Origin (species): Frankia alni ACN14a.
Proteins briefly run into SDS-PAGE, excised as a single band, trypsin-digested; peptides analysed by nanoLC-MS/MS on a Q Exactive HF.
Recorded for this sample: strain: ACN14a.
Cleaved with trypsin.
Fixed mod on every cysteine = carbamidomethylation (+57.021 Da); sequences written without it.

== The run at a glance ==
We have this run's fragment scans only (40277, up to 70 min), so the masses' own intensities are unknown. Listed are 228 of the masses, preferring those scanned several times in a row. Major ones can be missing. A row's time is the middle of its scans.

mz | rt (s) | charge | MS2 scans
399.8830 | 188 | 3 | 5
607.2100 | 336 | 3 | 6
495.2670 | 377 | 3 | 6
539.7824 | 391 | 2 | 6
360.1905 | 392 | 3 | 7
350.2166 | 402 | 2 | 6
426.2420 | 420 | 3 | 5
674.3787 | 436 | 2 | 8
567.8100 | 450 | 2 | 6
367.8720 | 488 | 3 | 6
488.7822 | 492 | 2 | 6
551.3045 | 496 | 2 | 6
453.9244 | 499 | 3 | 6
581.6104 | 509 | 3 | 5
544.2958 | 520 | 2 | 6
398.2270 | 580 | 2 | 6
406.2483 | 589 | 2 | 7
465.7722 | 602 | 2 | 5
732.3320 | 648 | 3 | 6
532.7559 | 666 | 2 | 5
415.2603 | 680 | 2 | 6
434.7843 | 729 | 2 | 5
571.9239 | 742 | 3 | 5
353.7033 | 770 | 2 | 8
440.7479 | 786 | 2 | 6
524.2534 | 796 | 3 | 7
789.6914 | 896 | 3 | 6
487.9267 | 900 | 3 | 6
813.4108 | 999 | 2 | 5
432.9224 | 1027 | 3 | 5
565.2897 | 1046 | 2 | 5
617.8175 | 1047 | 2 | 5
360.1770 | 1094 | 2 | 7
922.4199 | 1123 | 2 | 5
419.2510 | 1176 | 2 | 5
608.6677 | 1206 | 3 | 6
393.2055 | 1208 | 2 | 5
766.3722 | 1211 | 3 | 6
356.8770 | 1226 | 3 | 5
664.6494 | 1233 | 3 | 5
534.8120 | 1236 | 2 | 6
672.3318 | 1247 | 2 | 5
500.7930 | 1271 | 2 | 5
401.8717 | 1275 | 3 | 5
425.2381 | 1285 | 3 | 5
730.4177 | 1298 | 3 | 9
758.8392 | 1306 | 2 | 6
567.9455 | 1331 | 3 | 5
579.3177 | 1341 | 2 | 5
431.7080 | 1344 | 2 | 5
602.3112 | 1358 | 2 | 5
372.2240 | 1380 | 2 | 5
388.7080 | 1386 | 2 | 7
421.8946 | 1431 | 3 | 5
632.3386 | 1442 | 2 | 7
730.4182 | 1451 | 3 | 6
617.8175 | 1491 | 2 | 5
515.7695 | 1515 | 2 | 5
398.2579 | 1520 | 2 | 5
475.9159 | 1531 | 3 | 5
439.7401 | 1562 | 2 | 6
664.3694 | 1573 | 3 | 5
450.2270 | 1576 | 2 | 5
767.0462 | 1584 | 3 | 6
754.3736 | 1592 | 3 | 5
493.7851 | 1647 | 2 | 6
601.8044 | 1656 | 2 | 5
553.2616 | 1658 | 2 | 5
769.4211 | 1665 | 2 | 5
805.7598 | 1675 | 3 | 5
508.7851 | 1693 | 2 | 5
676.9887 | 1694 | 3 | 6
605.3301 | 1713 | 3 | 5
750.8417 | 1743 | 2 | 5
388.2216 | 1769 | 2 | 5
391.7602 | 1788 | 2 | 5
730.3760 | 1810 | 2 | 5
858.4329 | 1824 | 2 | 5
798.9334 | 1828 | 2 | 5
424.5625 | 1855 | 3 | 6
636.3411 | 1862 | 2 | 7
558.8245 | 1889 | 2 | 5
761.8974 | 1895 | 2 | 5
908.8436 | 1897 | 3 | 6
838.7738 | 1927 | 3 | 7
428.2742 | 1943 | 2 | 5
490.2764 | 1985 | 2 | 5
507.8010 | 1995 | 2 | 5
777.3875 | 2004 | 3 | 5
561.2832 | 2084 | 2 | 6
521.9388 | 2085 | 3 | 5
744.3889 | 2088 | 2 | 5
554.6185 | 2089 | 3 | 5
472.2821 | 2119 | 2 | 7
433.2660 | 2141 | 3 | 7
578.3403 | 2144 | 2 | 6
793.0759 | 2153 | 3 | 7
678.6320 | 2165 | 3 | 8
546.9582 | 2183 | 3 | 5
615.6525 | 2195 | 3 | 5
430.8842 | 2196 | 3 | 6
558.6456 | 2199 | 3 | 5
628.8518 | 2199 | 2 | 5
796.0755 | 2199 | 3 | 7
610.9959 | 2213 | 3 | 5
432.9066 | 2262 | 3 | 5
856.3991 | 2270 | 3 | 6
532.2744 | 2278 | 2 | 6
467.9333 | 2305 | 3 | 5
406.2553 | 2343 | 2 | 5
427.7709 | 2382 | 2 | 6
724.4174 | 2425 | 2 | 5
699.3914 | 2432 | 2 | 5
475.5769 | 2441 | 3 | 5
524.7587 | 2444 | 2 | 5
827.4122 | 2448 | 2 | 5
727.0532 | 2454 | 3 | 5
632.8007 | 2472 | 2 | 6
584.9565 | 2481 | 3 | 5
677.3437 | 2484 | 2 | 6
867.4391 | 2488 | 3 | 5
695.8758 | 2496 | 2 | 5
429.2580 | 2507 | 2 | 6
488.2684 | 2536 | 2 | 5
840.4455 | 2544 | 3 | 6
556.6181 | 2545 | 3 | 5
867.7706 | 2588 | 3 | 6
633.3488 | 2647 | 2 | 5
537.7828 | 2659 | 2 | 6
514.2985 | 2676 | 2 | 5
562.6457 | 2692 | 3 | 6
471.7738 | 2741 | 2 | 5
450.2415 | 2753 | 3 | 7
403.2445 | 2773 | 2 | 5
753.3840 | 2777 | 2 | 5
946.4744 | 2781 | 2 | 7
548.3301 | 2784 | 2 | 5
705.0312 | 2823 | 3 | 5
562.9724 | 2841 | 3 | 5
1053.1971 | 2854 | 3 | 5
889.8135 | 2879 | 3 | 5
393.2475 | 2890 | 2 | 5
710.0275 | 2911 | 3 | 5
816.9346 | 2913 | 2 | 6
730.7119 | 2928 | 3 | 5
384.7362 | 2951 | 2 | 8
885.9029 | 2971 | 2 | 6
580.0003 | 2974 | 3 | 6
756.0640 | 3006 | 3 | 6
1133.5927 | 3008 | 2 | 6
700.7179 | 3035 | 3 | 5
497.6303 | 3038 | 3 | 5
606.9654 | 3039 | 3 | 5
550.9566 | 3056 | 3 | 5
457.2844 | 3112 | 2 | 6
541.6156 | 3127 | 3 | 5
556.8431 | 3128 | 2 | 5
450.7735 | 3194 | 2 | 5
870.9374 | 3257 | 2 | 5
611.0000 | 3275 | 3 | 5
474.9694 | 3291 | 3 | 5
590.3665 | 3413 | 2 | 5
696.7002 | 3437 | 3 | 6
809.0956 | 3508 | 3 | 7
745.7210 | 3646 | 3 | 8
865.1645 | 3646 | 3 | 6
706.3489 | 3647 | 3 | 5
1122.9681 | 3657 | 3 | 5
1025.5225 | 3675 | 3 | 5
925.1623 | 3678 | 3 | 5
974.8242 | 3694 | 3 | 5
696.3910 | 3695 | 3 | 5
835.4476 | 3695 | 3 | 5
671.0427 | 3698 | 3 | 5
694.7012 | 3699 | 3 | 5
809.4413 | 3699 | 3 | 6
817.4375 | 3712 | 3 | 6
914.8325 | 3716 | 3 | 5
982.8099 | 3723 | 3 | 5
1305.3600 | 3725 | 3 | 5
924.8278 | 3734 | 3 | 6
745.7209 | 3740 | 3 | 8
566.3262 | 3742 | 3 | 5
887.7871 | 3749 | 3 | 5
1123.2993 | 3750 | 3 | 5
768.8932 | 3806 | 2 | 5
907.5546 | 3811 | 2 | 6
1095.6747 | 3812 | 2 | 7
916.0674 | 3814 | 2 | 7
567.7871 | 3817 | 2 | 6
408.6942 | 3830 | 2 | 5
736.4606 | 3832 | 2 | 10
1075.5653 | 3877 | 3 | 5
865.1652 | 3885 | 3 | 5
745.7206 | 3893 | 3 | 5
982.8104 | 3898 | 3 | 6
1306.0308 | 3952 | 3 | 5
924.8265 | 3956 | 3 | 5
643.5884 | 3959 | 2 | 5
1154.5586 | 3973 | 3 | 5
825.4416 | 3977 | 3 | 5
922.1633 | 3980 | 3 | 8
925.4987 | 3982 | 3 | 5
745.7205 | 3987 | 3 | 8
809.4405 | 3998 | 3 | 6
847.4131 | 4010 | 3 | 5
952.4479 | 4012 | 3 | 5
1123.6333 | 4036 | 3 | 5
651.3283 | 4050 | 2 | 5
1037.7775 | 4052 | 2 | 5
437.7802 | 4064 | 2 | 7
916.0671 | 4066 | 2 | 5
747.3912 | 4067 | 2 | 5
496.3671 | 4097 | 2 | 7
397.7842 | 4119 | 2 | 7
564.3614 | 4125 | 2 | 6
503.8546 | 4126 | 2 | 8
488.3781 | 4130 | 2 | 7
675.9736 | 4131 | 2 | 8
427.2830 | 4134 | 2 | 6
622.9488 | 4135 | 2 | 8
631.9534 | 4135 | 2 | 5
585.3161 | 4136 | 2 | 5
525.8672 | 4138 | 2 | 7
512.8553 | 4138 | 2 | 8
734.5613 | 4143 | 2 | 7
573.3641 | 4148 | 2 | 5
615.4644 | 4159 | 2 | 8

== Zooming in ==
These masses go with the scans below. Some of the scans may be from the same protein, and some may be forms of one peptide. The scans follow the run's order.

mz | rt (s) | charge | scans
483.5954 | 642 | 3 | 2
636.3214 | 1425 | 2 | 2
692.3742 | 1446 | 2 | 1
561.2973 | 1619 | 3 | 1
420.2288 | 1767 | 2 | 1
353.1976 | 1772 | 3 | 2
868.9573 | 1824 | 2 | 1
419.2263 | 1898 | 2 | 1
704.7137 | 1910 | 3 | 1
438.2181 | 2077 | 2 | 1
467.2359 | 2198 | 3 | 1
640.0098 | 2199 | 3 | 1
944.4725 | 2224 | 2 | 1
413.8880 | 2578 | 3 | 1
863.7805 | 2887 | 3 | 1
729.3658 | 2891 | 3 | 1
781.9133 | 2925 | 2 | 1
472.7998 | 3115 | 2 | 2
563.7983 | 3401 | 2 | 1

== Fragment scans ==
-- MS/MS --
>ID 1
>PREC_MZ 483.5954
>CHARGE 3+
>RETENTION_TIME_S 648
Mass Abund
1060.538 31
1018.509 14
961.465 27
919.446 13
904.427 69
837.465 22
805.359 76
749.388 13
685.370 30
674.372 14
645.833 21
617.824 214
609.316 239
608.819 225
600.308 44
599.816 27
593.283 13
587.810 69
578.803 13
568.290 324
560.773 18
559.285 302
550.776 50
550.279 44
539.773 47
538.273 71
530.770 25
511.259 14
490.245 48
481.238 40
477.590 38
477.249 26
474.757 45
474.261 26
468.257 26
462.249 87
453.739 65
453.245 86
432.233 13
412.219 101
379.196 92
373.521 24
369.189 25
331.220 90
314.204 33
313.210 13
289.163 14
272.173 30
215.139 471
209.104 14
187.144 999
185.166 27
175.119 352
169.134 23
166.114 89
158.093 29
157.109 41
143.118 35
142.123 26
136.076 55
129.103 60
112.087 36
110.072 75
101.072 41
Assigned peaks: 175.119 (y1) | 331.220 (y2) | 166.114 (y2(2+)) | 462.249 (y7(2+)) | 568.290 (y9(2+)) | 379.196 (y9(3+)) | 617.824 (y10(2+)) | 412.219 (y10(3+)) | 674.372 (y11(2+)) | 215.139 (b2) | 314.204 (b3) | 157.109 (y1-H2O) | 158.093 (y1-NH3) | 313.210 (y2-H2O) | 749.388 (y6-H2O) | 453.245 (y7-H2O(2+)) | 453.739 (y7-NH3(2+)) | 559.285 (y9-H2O(2+)) | 608.819 (y10-H2O(2+)) | 609.316 (y10-NH3(2+)) | 550.776 (b10-H2O(2+)) | 187.144 (a2) | 477.590 (precursor-H2O(3+)) | 369.189 (int. PDR) | 468.257 (int. VPDR) | 593.283 (int. PSHDR) | 110.072 (immonium H) | 112.087 (immonium R-NH3)
Sequence: TIVPDRPSHDRR (prob. 0.99)
Protein: dTDP-glucose 4,6-dehydratase (strE, Q0RH42)

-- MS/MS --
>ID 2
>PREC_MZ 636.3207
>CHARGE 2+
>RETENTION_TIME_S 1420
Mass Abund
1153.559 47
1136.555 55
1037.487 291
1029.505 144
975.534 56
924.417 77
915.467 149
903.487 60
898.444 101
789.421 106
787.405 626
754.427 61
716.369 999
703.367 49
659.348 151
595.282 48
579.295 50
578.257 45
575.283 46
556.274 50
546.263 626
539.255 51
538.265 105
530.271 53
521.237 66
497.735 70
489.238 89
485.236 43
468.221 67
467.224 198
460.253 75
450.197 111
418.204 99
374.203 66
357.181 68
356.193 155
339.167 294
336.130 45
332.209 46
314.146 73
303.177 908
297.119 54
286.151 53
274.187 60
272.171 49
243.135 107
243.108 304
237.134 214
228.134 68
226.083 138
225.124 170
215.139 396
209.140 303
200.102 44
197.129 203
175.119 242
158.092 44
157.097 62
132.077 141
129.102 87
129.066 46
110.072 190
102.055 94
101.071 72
Assigned peaks: 175.119 (y1) | 303.177 (y2) | 418.204 (y3) | 489.238 (y4) | 546.263 (y5) | 659.348 (y6) | 716.369 (y7) | 787.405 (y8) | 915.467 (y9) | 1029.505 (y10) | 243.135 (b2) | 357.181 (b3) | 485.236 (b4) | 556.274 (b5) | 158.092 (y1-NH3) | 286.151 (y2-NH3) | 898.444 (y9-NH3) | 225.124 (b2-H2O) | 339.167 (b3-H2O) | 467.224 (b4-H2O) | 538.265 (b5-H2O) | 595.282 (b6-H2O) | 102.055 (a1) | 215.139 (a2) | 129.066 (int. AG) | 200.102 (int. QA) | 228.134 (int. LN) | 243.108 (int. NQ) | 314.146 (int. NQA) | 356.193 (int. LNQ) | 101.071 (immonium Q)
Sequence: ELNQAGLGADQR (prob. 0.99)
Protein: UPF0182 protein FRAAL6027 (FRAAL6027, Q0RD23)

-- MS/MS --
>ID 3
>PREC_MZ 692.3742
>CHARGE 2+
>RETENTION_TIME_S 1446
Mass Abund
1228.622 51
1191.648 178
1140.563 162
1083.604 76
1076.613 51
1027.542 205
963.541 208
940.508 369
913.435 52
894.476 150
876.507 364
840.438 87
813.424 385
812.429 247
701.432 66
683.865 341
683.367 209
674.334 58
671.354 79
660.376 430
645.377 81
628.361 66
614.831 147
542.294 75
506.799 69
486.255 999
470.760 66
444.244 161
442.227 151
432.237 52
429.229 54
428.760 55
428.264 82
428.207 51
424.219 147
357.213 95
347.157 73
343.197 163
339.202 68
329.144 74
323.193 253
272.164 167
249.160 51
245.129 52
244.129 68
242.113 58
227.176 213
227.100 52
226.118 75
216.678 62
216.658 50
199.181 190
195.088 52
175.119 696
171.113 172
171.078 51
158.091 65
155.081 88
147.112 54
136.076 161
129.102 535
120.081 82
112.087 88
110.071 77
Assigned peaks: 175.119 (y1) | 940.508 (y8) | 470.760 (y8(2+)) | 1027.542 (y9) | 244.129 (b2) | 357.213 (b3) | 444.244 (b4) | 158.091 (y1-NH3) | 876.507 (y8-CH4SO) | 963.541 (y9-CH4SO) | 1191.648 (y11-CH4SO) | 226.118 (b2-H2O) | 227.100 (b2-NH3) | 339.202 (b3-H2O) | 660.376 (precursor-CH4SO(2+)) | 683.367 (precursor-H2O(2+)) | 683.865 (precursor-NH3(2+)) | 110.071 (immonium H) | 112.087 (immonium R-NH3)
Sequence: KDISPSLM[+15.9949]AHLR (prob. 0.90)
Protein: UPF0182 protein FRAAL6027 (FRAAL6027, Q0RD23)

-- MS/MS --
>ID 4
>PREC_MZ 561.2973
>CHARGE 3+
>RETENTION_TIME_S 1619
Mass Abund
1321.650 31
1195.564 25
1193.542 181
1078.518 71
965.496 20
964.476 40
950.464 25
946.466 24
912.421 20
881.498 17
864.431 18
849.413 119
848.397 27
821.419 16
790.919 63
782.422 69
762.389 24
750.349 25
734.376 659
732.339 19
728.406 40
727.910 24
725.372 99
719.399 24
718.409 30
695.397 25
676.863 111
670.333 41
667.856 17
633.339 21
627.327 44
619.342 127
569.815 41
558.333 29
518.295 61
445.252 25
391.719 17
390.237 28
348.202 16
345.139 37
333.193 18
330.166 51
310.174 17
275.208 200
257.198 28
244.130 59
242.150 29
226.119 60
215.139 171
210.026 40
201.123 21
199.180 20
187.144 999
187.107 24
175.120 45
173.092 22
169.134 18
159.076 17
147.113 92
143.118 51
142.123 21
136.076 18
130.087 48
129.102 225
Assigned peaks: 147.113 (y1) | 275.208 (y2) | 390.237 (y3) | 518.295 (y5) | 619.342 (y6) | 310.174 (y6(2+)) | 718.409 (y7) | 569.815 (y10(2+)) | 627.327 (y11(2+)) | 676.863 (y12(2+)) | 734.376 (y13(2+)) | 790.919 (y14(2+)) | 215.139 (b2) | 330.166 (b3) | 964.476 (b8) | 129.102 (y1-H2O) | 130.087 (y1-NH3) | 257.198 (y2-H2O) | 187.107 (y3-NH3(2+)) | 965.496 (y9-NH3) | 667.856 (y12-H2O(2+)) | 725.372 (y13-H2O(2+)) | 946.466 (b8-H2O) | 187.144 (a2) | 159.076 (int. TG) | 201.123 (int. TV) | 244.130 (int. DK) | 345.139 (int. TGAD) | 136.076 (immonium Y)
Sequence: TLDVDRYTVTGADKK (prob. 0.99)
Protein: UPF0182 protein FRAAL6027 (FRAAL6027, Q0RD23)

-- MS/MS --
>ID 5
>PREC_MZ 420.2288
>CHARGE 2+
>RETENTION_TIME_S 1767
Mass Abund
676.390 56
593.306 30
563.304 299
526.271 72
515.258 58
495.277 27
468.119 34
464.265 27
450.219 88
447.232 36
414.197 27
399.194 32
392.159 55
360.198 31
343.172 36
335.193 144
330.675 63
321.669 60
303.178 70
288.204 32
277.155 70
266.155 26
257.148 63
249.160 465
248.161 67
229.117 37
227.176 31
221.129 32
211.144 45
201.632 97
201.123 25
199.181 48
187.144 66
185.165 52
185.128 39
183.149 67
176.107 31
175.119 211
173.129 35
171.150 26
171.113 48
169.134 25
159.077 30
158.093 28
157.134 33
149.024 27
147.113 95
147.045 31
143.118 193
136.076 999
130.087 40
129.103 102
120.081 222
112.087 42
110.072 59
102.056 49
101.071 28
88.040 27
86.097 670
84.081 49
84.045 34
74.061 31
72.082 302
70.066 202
Assigned peaks: 147.113 (y1) | 248.161 (y2) | 335.193 (y3) | 450.219 (y4) | 563.304 (y5) | 676.390 (y6) | 277.155 (b2) | 129.103 (y1-H2O) | 130.087 (y1-NH3) | 249.160 (a2) | 199.181 (int. LL-CO) | 201.123 (int. LD-CO) | 227.176 (int. LL) | 229.117 (int. LD) | 74.061 (immonium T) | 84.081 (immonium K-NH3) | 86.097 (immonium L/I) | 88.040 (immonium D) | 136.076 (immonium Y)
Sequence: YLLDSTK (prob. 0.99)
Protein: dTDP-glucose 4,6-dehydratase (strE, Q0RH42)

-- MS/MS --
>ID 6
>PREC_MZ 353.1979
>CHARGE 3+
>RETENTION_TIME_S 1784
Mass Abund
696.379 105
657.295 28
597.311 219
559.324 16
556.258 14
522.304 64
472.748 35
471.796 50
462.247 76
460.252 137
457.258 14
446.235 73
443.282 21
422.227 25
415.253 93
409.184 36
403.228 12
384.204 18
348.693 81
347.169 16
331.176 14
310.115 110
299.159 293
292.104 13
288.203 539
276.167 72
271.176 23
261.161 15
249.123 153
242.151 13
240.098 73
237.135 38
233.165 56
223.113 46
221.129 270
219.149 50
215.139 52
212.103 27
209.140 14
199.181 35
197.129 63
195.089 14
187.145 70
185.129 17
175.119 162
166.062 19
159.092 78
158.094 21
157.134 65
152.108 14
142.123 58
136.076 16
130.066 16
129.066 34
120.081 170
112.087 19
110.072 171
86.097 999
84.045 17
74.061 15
Assigned peaks: 175.119 (y1) | 288.203 (y2) | 403.228 (y3) | 460.252 (y4) | 597.311 (y5) | 299.159 (y5(2+)) | 696.379 (y6) | 348.693 (y6(2+)) | 422.227 (y7(2+)) | 472.748 (y8(2+)) | 215.139 (b2) | 158.094 (y1-NH3) | 271.176 (y2-NH3) | 197.129 (b2-H2O) | 187.145 (a2) | 195.089 (int. HG) | 209.140 (int. VH-CO) | 221.129 (int. TF-CO) | 237.135 (int. VH) | 249.123 (int. TF) | 310.115 (int. HGD) | 384.204 (int. FVH) | 409.184 (int. VHGD) | 74.061 (immonium T) | 86.097 (immonium L/I) | 110.072 (immonium H) | 112.087 (immonium R-NH3) | 120.081 (immonium F)
Sequence: ITFVHGDIR (prob. 0.99)
Protein: dTDP-glucose 4,6-dehydratase (strE, Q0RH42)

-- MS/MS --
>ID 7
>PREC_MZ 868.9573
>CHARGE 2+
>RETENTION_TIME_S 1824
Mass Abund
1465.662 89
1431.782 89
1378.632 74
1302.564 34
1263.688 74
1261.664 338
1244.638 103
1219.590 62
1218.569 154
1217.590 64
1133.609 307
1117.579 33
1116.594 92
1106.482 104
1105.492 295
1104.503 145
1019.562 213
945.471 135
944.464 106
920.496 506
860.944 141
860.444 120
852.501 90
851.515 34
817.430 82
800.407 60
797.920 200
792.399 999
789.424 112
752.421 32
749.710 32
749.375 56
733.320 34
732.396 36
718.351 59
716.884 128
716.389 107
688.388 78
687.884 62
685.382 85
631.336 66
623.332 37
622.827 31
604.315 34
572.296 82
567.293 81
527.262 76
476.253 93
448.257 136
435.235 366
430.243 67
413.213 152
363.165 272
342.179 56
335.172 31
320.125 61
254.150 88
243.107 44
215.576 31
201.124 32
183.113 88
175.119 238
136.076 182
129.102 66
Assigned peaks: 175.119 (y1) | 567.293 (y5) | 792.399 (y7) | 920.496 (y8) | 1019.562 (y9) | 1133.609 (y10) | 1261.664 (y11) | 631.336 (y11(2+)) | 687.884 (y12(2+)) | 1431.782 (y13) | 716.389 (y13(2+)) | 797.920 (y14(2+)) | 363.165 (b4) | 476.253 (b5) | 604.315 (b6) | 718.351 (b7) | 817.430 (b8) | 1116.594 (y10-NH3) | 1244.638 (y11-NH3) | 622.827 (y11-NH3(2+)) | 800.407 (b8-NH3) | 335.172 (a4) | 448.257 (a5) | 789.424 (a8) | 860.444 (precursor-NH3(2+)) | 342.179 (int. QNV) | 413.213 (int. GIQN) | 136.076 (immonium Y) | 623.332 (y11-NH3(2+)+i) | 688.388 (y12(2+)+i) | 860.944 (precursor-NH3(2+)+i)
Sequence: AAYGIQNVKPQSYAAR (prob. 0.99)
Protein: UPF0182 protein FRAAL6027 (FRAAL6027, Q0RD23)
Apparently also in the isolation window: VTASCICGSDLHPYR [z=2] - 201.124 (b2) | 435.235 (y3) | 572.296 (y4) | 685.382 (y5) | 944.464 (y8)

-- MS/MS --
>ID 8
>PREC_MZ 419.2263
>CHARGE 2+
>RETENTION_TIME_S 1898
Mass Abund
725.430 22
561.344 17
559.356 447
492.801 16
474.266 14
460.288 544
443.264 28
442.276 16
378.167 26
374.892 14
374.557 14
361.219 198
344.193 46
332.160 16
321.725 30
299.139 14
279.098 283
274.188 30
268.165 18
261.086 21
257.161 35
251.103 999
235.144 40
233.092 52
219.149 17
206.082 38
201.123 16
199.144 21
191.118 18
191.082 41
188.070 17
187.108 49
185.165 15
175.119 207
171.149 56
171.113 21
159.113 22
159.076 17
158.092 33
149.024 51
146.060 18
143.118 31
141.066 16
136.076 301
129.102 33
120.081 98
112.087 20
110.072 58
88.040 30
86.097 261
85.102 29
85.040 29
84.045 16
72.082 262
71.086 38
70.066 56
Assigned peaks: 175.119 (y1) | 274.188 (y2) | 361.219 (y3) | 460.288 (y4) | 559.356 (y5) | 279.098 (b2) | 378.167 (b3) | 158.092 (y1-NH3) | 257.161 (y2-NH3) | 344.193 (y3-NH3) | 442.276 (y4-H2O) | 443.264 (y4-NH3) | 261.086 (b2-H2O) | 88.040 (a1) | 251.103 (a2) | 159.113 (int. VS-CO) | 171.149 (int. VV-CO) | 187.108 (int. VS) | 199.144 (int. VV) | 72.082 (immonium V) | 112.087 (immonium R-NH3) | 136.076 (immonium Y)
Sequence: DYVVSVR (prob. 0.99)
Protein: UPF0182 protein FRAAL6027 (FRAAL6027, Q0RD23)

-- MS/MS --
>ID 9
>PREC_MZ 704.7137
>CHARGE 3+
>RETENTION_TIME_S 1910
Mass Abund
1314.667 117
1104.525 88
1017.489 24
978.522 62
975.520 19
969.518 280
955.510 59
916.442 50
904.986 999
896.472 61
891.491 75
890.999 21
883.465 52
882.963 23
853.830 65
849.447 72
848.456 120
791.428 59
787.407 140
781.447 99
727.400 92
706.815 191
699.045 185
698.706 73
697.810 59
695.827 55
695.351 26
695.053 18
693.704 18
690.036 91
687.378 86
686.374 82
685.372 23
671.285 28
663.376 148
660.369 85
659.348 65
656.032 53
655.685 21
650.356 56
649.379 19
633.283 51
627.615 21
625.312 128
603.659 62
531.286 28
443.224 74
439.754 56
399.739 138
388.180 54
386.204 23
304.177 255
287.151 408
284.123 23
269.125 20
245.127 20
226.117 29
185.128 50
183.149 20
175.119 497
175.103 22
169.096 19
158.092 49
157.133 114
Assigned peaks: 175.119 (y1) | 531.286 (y4) | 659.348 (y5) | 787.407 (y6) | 916.442 (y7) | 1017.489 (y8) | 1104.525 (y9) | 1314.667 (y11) | 603.659 (y15(3+)) | 304.177 (b2) | 399.739 (b6(2+)) | 663.376 (b11(2+)) | 727.400 (b12(2+)) | 791.428 (b13(2+)) | 848.456 (b14(2+)) | 904.986 (b15(2+)) | 969.518 (b16(2+)) | 158.092 (y1-NH3) | 287.151 (b2-NH3) | 781.447 (b6-NH3) | 439.754 (b7-NH3(2+)) | 896.472 (b15-NH3(2+)) | 698.706 (precursor-H2O(3+)) | 699.045 (precursor-NH3(3+)) | 226.117 (int. PQ)
Sequence: FRPQLRPLSTEQQNLER (prob. 0.99)
Protein: UPF0182 protein FRAAL6027 (FRAAL6027, Q0RD23)

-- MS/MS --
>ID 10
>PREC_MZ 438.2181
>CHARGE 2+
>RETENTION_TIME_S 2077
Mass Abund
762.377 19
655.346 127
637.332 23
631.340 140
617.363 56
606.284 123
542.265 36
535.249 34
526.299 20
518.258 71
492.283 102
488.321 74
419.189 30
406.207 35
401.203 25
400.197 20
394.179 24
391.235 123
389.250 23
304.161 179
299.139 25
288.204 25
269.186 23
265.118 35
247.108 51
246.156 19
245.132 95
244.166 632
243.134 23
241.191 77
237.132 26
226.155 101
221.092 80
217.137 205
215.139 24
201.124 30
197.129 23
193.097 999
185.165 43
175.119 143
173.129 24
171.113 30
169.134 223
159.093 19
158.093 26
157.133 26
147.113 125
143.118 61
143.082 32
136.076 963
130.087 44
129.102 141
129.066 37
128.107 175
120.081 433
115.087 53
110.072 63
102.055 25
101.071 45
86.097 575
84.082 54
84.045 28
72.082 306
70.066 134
Assigned peaks: 147.113 (y1) | 244.166 (y2) | 391.235 (y3) | 492.283 (y4) | 655.346 (y5) | 221.092 (b2) | 129.102 (y1-H2O) | 130.087 (y1-NH3) | 226.155 (y2-H2O) | 637.332 (y5-H2O) | 193.097 (a2) | 247.108 (int. YT-H2O) | 265.118 (int. YT) | 70.066 (immonium P) | 84.082 (immonium K-NH3) | 120.081 (immonium F) | 136.076 (immonium Y)
Sequence: GYYTFPK (prob. 0.99)
Protein: UPF0182 protein FRAAL6027 (FRAAL6027, Q0RD23)

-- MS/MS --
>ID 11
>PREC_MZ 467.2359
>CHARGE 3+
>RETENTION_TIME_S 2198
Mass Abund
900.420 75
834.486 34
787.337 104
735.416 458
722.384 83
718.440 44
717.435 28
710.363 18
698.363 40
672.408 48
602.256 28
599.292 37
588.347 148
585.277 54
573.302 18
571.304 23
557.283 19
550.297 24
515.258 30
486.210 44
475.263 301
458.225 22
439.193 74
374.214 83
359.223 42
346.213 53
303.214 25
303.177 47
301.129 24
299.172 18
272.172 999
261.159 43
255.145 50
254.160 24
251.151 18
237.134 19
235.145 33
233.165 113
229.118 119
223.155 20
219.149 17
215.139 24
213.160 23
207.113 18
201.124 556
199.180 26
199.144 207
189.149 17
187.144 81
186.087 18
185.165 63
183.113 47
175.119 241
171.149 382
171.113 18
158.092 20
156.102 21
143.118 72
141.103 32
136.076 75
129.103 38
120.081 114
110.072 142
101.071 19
Assigned peaks: 175.119 (y1) | 272.172 (y2) | 573.302 (y5) | 710.363 (y6) | 229.118 (b2) | 158.092 (y1-NH3) | 254.160 (y2-H2O) | 255.145 (y2-NH3) | 201.124 (a2) | 299.172 (int. IGQ) | 439.193 (int. HVSD) | 486.210 (int. GQYH) | 101.071 (immonium Q) | 110.072 (immonium H) | 136.076 (immonium Y)
Sequence: DLIGQYHVSDPR (prob. 0.45)
Protein: UPF0182 protein FRAAL6027 (FRAAL6027, Q0RD23), if the peptide is right

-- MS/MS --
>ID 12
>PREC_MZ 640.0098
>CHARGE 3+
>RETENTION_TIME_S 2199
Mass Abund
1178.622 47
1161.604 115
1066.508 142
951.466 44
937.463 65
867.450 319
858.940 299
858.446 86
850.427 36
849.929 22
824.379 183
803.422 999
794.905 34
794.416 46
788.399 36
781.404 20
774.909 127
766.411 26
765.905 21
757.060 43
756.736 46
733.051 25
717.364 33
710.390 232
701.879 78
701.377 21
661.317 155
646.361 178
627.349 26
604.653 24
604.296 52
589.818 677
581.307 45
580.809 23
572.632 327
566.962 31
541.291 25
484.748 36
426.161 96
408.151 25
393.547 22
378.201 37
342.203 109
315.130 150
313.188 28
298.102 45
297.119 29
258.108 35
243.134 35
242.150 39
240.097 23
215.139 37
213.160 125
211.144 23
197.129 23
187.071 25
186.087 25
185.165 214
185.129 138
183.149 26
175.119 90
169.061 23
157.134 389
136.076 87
Assigned peaks: 175.119 (y1) | 484.748 (y8(2+)) | 541.291 (y9(2+)) | 1178.622 (y10) | 589.818 (y10(2+)) | 646.361 (y11(2+)) | 710.390 (y12(2+)) | 774.909 (y13(2+)) | 803.422 (y14(2+)) | 867.450 (y15(2+)) | 185.129 (b2) | 313.188 (b3) | 717.364 (y6-NH3) | 788.399 (y7-NH3) | 951.466 (y8-NH3) | 1161.604 (y10-NH3) | 580.809 (y10-H2O(2+)) | 581.307 (y10-NH3(2+)) | 701.377 (y12-H2O(2+)) | 701.879 (y12-NH3(2+)) | 765.905 (y13-H2O(2+)) | 794.416 (y14-H2O(2+)) | 794.905 (y14-NH3(2+)) | 858.446 (y15-H2O(2+)) | 858.940 (y15-NH3(2+)) | 157.134 (a2) | 169.061 (int. GE-H2O) | 183.149 (int. LP-CO) | 186.087 (int. QG) | 187.071 (int. GE) | 211.144 (int. LP) | 240.097 (int. EQ-H2O) | 242.150 (int. LQ) | 258.108 (int. EQ) | 297.119 (int. QGE-H2O) | 315.130 (int. QGE) | 136.076 (immonium Y) | 766.411 (y13-H2O(2+)+i)
Sequence: ALQGEQLPLYASTTNRR (prob. 0.99)
Protein: dTDP-glucose 4,6-dehydratase (strE, Q0RH42)
Apparently also in the isolation window: VIEIYGPESSGK [z=2] - 213.160 (b2) | 342.203 (b3) | 378.201 (y4) | 604.296 (y6) | 661.317 (y7) | 824.379 (y8) | 937.463 (y9) | 1066.508 (y10)

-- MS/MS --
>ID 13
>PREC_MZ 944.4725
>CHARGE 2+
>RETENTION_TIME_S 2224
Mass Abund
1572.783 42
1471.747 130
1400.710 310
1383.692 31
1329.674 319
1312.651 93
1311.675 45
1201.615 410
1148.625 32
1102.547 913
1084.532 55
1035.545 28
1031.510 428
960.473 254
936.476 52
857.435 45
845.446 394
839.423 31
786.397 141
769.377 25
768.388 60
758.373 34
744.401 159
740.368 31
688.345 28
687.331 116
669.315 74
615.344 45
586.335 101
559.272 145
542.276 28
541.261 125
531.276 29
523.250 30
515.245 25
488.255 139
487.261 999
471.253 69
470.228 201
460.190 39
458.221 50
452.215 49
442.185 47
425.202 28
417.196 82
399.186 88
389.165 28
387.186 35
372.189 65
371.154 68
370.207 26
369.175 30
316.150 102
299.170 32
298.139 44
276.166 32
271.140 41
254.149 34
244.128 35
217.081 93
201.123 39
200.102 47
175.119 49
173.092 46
Assigned peaks: 175.119 (y1) | 276.166 (y2) | 487.261 (y4) | 586.335 (y5) | 744.401 (y7) | 845.446 (y8) | 960.473 (y9) | 1031.510 (y10) | 1102.547 (y11) | 1201.615 (y12) | 1329.674 (y13) | 1400.710 (y14) | 1471.747 (y15) | 1572.783 (y16) | 217.081 (b2) | 316.150 (b3) | 417.196 (b4) | 559.272 (b6) | 687.331 (b7) | 786.397 (b8) | 857.435 (b9) | 1084.532 (y11-H2O) | 1311.675 (y13-H2O) | 1312.651 (y13-NH3) | 298.139 (b3-H2O) | 399.186 (b4-H2O) | 470.228 (b5-H2O) | 541.261 (b6-H2O) | 669.315 (b7-H2O) | 768.388 (b8-H2O) | 769.377 (b8-NH3) | 839.423 (b9-H2O) | 531.276 (a6) | 173.092 (int. TA) | 200.102 (int. AQ) | 201.123 (int. VT) | 244.128 (int. TAA) | 271.140 (int. AAQ) | 299.170 (int. AQV) | 370.207 (int. AAQV) | 372.189 (int. TAAQ) | 387.186 (int. DVTA)
Sequence: TDVTAAQVAADTGTVPNTR (prob. 0.99)
Protein: UPF0182 protein FRAAL6027 (FRAAL6027, Q0RD23)

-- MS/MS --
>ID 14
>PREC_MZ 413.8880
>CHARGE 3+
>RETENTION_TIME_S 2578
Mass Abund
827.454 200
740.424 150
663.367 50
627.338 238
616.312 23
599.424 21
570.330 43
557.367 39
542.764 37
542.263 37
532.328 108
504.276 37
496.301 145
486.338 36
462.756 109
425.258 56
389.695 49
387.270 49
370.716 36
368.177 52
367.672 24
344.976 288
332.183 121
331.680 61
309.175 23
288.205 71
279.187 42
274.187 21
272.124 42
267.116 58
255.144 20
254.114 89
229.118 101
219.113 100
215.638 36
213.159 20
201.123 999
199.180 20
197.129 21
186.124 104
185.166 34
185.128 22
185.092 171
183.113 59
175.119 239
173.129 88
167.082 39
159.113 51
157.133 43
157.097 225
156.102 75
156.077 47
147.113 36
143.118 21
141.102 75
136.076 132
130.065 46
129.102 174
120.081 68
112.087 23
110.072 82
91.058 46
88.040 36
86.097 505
Assigned peaks: 175.119 (y1) | 288.205 (y2) | 425.258 (y3) | 496.301 (y4) | 627.338 (y5) | 740.424 (y6) | 370.716 (y6(2+)) | 827.454 (y7) | 462.756 (y8(2+)) | 229.118 (b2) | 88.040 (a1) | 201.123 (a2) | 157.097 (int. SP-CO) | 167.082 (int. SP-H2O) | 185.092 (int. SP) | 254.114 (int. SPS-H2O) | 272.124 (int. SPS) | 86.097 (immonium L/I) | 110.072 (immonium H) | 112.087 (immonium R-NH3)
Sequence: DISPSLMAHLR (prob. 0.99)
Protein: UPF0182 protein FRAAL6027 (FRAAL6027, Q0RD23)

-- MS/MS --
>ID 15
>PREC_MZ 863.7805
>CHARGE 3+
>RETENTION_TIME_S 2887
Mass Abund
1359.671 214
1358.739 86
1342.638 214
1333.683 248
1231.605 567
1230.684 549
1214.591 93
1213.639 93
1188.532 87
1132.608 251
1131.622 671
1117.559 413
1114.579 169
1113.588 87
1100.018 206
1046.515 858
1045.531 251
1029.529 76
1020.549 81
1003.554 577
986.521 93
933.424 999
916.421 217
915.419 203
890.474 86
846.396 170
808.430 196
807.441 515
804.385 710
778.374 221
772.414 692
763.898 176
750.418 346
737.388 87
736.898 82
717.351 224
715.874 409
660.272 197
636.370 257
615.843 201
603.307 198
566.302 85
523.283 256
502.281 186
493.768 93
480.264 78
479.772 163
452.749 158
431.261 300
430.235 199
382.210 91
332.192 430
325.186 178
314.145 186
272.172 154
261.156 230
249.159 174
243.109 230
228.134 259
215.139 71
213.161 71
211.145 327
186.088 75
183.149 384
Assigned peaks: 261.156 (y2) | 332.192 (y3) | 431.261 (y4) | 603.307 (y6) | 717.351 (y7) | 804.385 (y8) | 933.424 (y9) | 1046.515 (y10) | 1117.559 (y11) | 1231.605 (y12) | 1359.671 (y13) | 211.145 (b2) | 523.283 (b6) | 636.370 (b7) | 750.418 (b8) | 807.441 (b9) | 1003.554 (b11) | 1131.622 (b12) | 1230.684 (b13) | 1358.739 (b14) | 915.419 (y9-H2O) | 1342.638 (y13-NH3) | 986.521 (b11-NH3) | 1113.588 (b12-H2O) | 1114.579 (b12-NH3) | 1213.639 (b13-NH3) | 183.149 (a2) | 186.088 (int. NA) | 215.139 (int. TI) | 228.134 (int. IN) | 243.109 (int. QN) | 314.145 (int. QNA) | 325.186 (int. PVQ) | 382.210 (int. INGP) | 916.421 (y9-H2O+i)
Sequence: LPPGGTINGPVQVQNAIESNGDVANK (prob. 0.85); PLPGGTINGPVQVQNAIESNGDVANK (prob. 0.10)
Protein: UPF0182 protein FRAAL6027 (FRAAL6027, Q0RD23)

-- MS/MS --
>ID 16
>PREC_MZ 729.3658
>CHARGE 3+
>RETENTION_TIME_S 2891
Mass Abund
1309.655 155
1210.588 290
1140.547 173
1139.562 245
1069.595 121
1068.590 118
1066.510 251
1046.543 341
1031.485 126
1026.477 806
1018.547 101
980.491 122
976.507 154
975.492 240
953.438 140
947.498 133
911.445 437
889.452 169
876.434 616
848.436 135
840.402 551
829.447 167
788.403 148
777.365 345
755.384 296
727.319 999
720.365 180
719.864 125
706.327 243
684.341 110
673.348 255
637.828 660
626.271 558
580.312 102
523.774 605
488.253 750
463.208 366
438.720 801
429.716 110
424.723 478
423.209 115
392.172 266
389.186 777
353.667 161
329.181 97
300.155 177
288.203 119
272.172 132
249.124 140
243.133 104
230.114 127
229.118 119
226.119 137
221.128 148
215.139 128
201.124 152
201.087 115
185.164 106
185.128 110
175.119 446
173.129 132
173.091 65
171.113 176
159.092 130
Assigned peaks: 175.119 (y1) | 392.172 (y3) | 463.208 (y4) | 626.271 (y5) | 727.319 (y6) | 840.402 (y7) | 911.445 (y8) | 1026.477 (y9) | 1139.562 (y10) | 1210.588 (y11) | 1309.655 (y12) | 423.209 (b3) | 706.327 (b6) | 353.667 (b6(2+)) | 777.365 (b7) | 389.186 (b7(2+)) | 876.434 (b8) | 438.720 (b8(2+)) | 975.492 (b9) | 488.253 (b9(2+)) | 1046.543 (b10) | 523.774 (b10(2+)) | 580.312 (b11(2+)) | 637.828 (b12(2+)) | 673.348 (b13(2+)) | 429.716 (b8-H2O(2+)) | 848.436 (a8) | 1018.547 (a10) | 171.113 (int. AV) | 185.128 (int. AL) | 201.124 (int. LD-CO) | 215.139 (int. LT) | 229.118 (int. LD) | 300.155 (int. ALD)
Sequence: ERHPADAVVALDALTYAGCR picked at isotope +1 (prob. 0.99)
Protein: dTDP-glucose 4,6-dehydratase (strE, Q0RH42)

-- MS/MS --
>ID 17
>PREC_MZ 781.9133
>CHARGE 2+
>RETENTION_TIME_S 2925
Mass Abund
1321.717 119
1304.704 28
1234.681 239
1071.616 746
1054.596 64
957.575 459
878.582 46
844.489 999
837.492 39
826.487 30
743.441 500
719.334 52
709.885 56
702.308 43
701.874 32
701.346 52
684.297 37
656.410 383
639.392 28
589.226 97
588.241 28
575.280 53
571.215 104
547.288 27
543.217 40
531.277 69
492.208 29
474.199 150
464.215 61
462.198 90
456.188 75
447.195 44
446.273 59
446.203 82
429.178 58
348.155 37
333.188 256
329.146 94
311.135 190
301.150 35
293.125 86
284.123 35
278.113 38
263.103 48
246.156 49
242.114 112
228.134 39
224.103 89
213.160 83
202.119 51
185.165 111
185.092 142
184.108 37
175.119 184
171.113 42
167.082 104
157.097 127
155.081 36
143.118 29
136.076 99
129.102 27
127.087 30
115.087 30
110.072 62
Assigned peaks: 175.119 (y1) | 246.156 (y2) | 333.188 (y3) | 446.273 (y4) | 656.410 (y6) | 743.441 (y7) | 844.489 (y8) | 957.575 (y9) | 1071.616 (y10) | 1234.681 (y11) | 1321.717 (y12) | 709.885 (y13(2+)) | 242.114 (b3) | 329.146 (b4) | 492.208 (b5) | 719.334 (b7) | 826.487 (y8-H2O) | 1054.596 (y10-NH3) | 224.103 (b3-H2O) | 311.135 (b4-H2O) | 474.199 (b5-H2O) | 588.241 (b6-H2O) | 589.226 (b6-NH3) | 702.308 (b7-NH3) | 301.150 (a4) | 464.215 (a5) | 127.087 (int. GP-CO) | 155.081 (int. GP) | 157.097 (int. PS-CO) | 167.082 (int. PS-H2O) | 185.092 (int. PS) | 228.134 (int. NL) | 278.113 (int. YN) | 348.155 (int. PSY) | 462.198 (int. PSYN) | 575.280 (int. PSYNL) | 136.076 (immonium Y)
Sequence: SGPSYNLTSPLISAR (prob. 0.99)
Protein: UPF0182 protein FRAAL6027 (FRAAL6027, Q0RD23)

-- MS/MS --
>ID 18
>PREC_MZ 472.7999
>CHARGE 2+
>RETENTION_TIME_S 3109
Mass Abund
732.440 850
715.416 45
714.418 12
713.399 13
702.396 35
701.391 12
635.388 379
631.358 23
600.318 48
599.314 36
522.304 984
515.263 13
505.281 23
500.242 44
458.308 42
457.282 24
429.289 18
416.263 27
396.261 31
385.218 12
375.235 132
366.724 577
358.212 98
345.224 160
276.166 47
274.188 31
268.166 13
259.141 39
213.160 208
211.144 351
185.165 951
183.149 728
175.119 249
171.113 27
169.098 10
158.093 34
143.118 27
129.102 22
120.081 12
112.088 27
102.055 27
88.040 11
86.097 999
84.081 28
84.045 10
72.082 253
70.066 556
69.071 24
Assigned peaks: 175.119 (y1) | 276.166 (y2) | 375.235 (y3) | 522.304 (y4) | 635.388 (y5) | 732.440 (y6) | 366.724 (y6(2+)) | 213.160 (b2) | 158.093 (y1-NH3) | 259.141 (y2-NH3) | 358.212 (y3-NH3) | 505.281 (y4-NH3) | 715.416 (y6-NH3) | 185.165 (a2) | 183.149 (int. IP-CO) | 211.144 (int. IP) | 457.282 (int. PLFV) | 70.066 (immonium P) | 72.082 (immonium V) | 86.097 (immonium L/I) | 112.088 (immonium R-NH3) | 120.081 (immonium F)
Sequence: VIPLFVTR (prob. 0.99)
Protein: dTDP-glucose 4,6-dehydratase (strE, Q0RH42)

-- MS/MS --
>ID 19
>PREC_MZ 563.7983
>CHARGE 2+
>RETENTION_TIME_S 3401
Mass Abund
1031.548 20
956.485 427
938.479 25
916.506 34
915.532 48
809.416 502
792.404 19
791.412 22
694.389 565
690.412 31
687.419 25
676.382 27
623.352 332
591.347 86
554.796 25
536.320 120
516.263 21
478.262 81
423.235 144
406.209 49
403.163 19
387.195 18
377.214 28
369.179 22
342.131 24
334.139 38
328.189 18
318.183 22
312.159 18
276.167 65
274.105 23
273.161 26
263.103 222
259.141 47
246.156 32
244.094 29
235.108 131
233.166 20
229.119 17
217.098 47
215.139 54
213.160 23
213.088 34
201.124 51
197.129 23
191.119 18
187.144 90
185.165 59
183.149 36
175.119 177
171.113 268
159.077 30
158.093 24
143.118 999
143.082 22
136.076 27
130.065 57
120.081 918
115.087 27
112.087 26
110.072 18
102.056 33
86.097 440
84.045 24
Assigned peaks: 175.119 (y1) | 276.167 (y2) | 423.235 (y3) | 536.320 (y4) | 623.352 (y5) | 694.389 (y6) | 809.416 (y7) | 956.485 (y8) | 171.113 (b2) | 318.183 (b3) | 158.093 (y1-NH3) | 259.141 (y2-NH3) | 406.209 (y3-NH3) | 676.382 (y6-H2O) | 791.412 (y7-H2O) | 938.479 (y8-H2O) | 143.118 (a2) | 554.796 (precursor-H2O(2+)) | 159.077 (int. AS) | 201.124 (int. SL) | 235.108 (int. FD-CO) | 263.103 (int. FD) | 274.105 (int. DAS) | 334.139 (int. FDA) | 86.097 (immonium L/I) | 112.087 (immonium R-NH3) | 120.081 (immonium F)
Sequence: GIFDASLFTR (prob. 0.99)
Protein: Sugar transport protein (ABC superfamily, membrane) (FRAAL3763, Q0RJA6)

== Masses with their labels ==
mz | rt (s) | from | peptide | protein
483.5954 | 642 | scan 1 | TIVPDRPSHDRR | strE
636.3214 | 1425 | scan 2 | ELNQAGLGADQR | FRAAL6027
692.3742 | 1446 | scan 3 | KDISPSLM[+15.9949]AHLR | FRAAL6027
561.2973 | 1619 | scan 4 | TLDVDRYTVTGADKK | FRAAL6027
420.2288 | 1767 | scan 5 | YLLDSTK | strE
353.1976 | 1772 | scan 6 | ITFVHGDIR | strE
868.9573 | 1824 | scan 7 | AAYGIQNVKPQSYAAR | FRAAL6027
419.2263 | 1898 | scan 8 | DYVVSVR | FRAAL6027
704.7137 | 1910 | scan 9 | FRPQLRPLSTEQQNLER | FRAAL6027
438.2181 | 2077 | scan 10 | GYYTFPK | FRAAL6027
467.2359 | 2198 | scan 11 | DLIGQYHVSDPR (only a guess) | FRAAL6027, if the peptide is right
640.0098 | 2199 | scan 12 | ALQGEQLPLYASTTNRR | strE
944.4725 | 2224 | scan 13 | TDVTAAQVAADTGTVPNTR | FRAAL6027
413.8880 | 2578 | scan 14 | DISPSLMAHLR | FRAAL6027
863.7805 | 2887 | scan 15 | LPPGGTINGPVQVQNAIESNGDVANK | FRAAL6027
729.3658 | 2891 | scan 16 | ERHPADAVVALDALTYAGCR picked at isotope +1 | strE
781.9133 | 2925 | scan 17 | SGPSYNLTSPLISAR | FRAAL6027
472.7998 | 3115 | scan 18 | VIPLFVTR | strE
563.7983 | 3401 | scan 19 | GIFDASLFTR | Sugar transport protein (ABC superfamily, membrane) (Q0RJA6)

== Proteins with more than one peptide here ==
- Scans 1, 5, 6, 12, 16 and 18: 6 peptides of dTDP-glucose 4,6-dehydratase (strE, Q0RH42). These scans cover residues 23-42, 52-60, 191-215 and 269-287 of its 334 residues.
- Scans 2, 3, 4, 7, 8, 9, 10, 13, 14, 15 and 17: 11 peptides of UPF0182 protein FRAAL6027 (FRAAL6027, Q0RD23). These scans cover residues 84-100, 329-363, 382-403, 408-426, 669-680, 737-751 and 776-801 of its 1026 residues. Scan 11 may belong here too.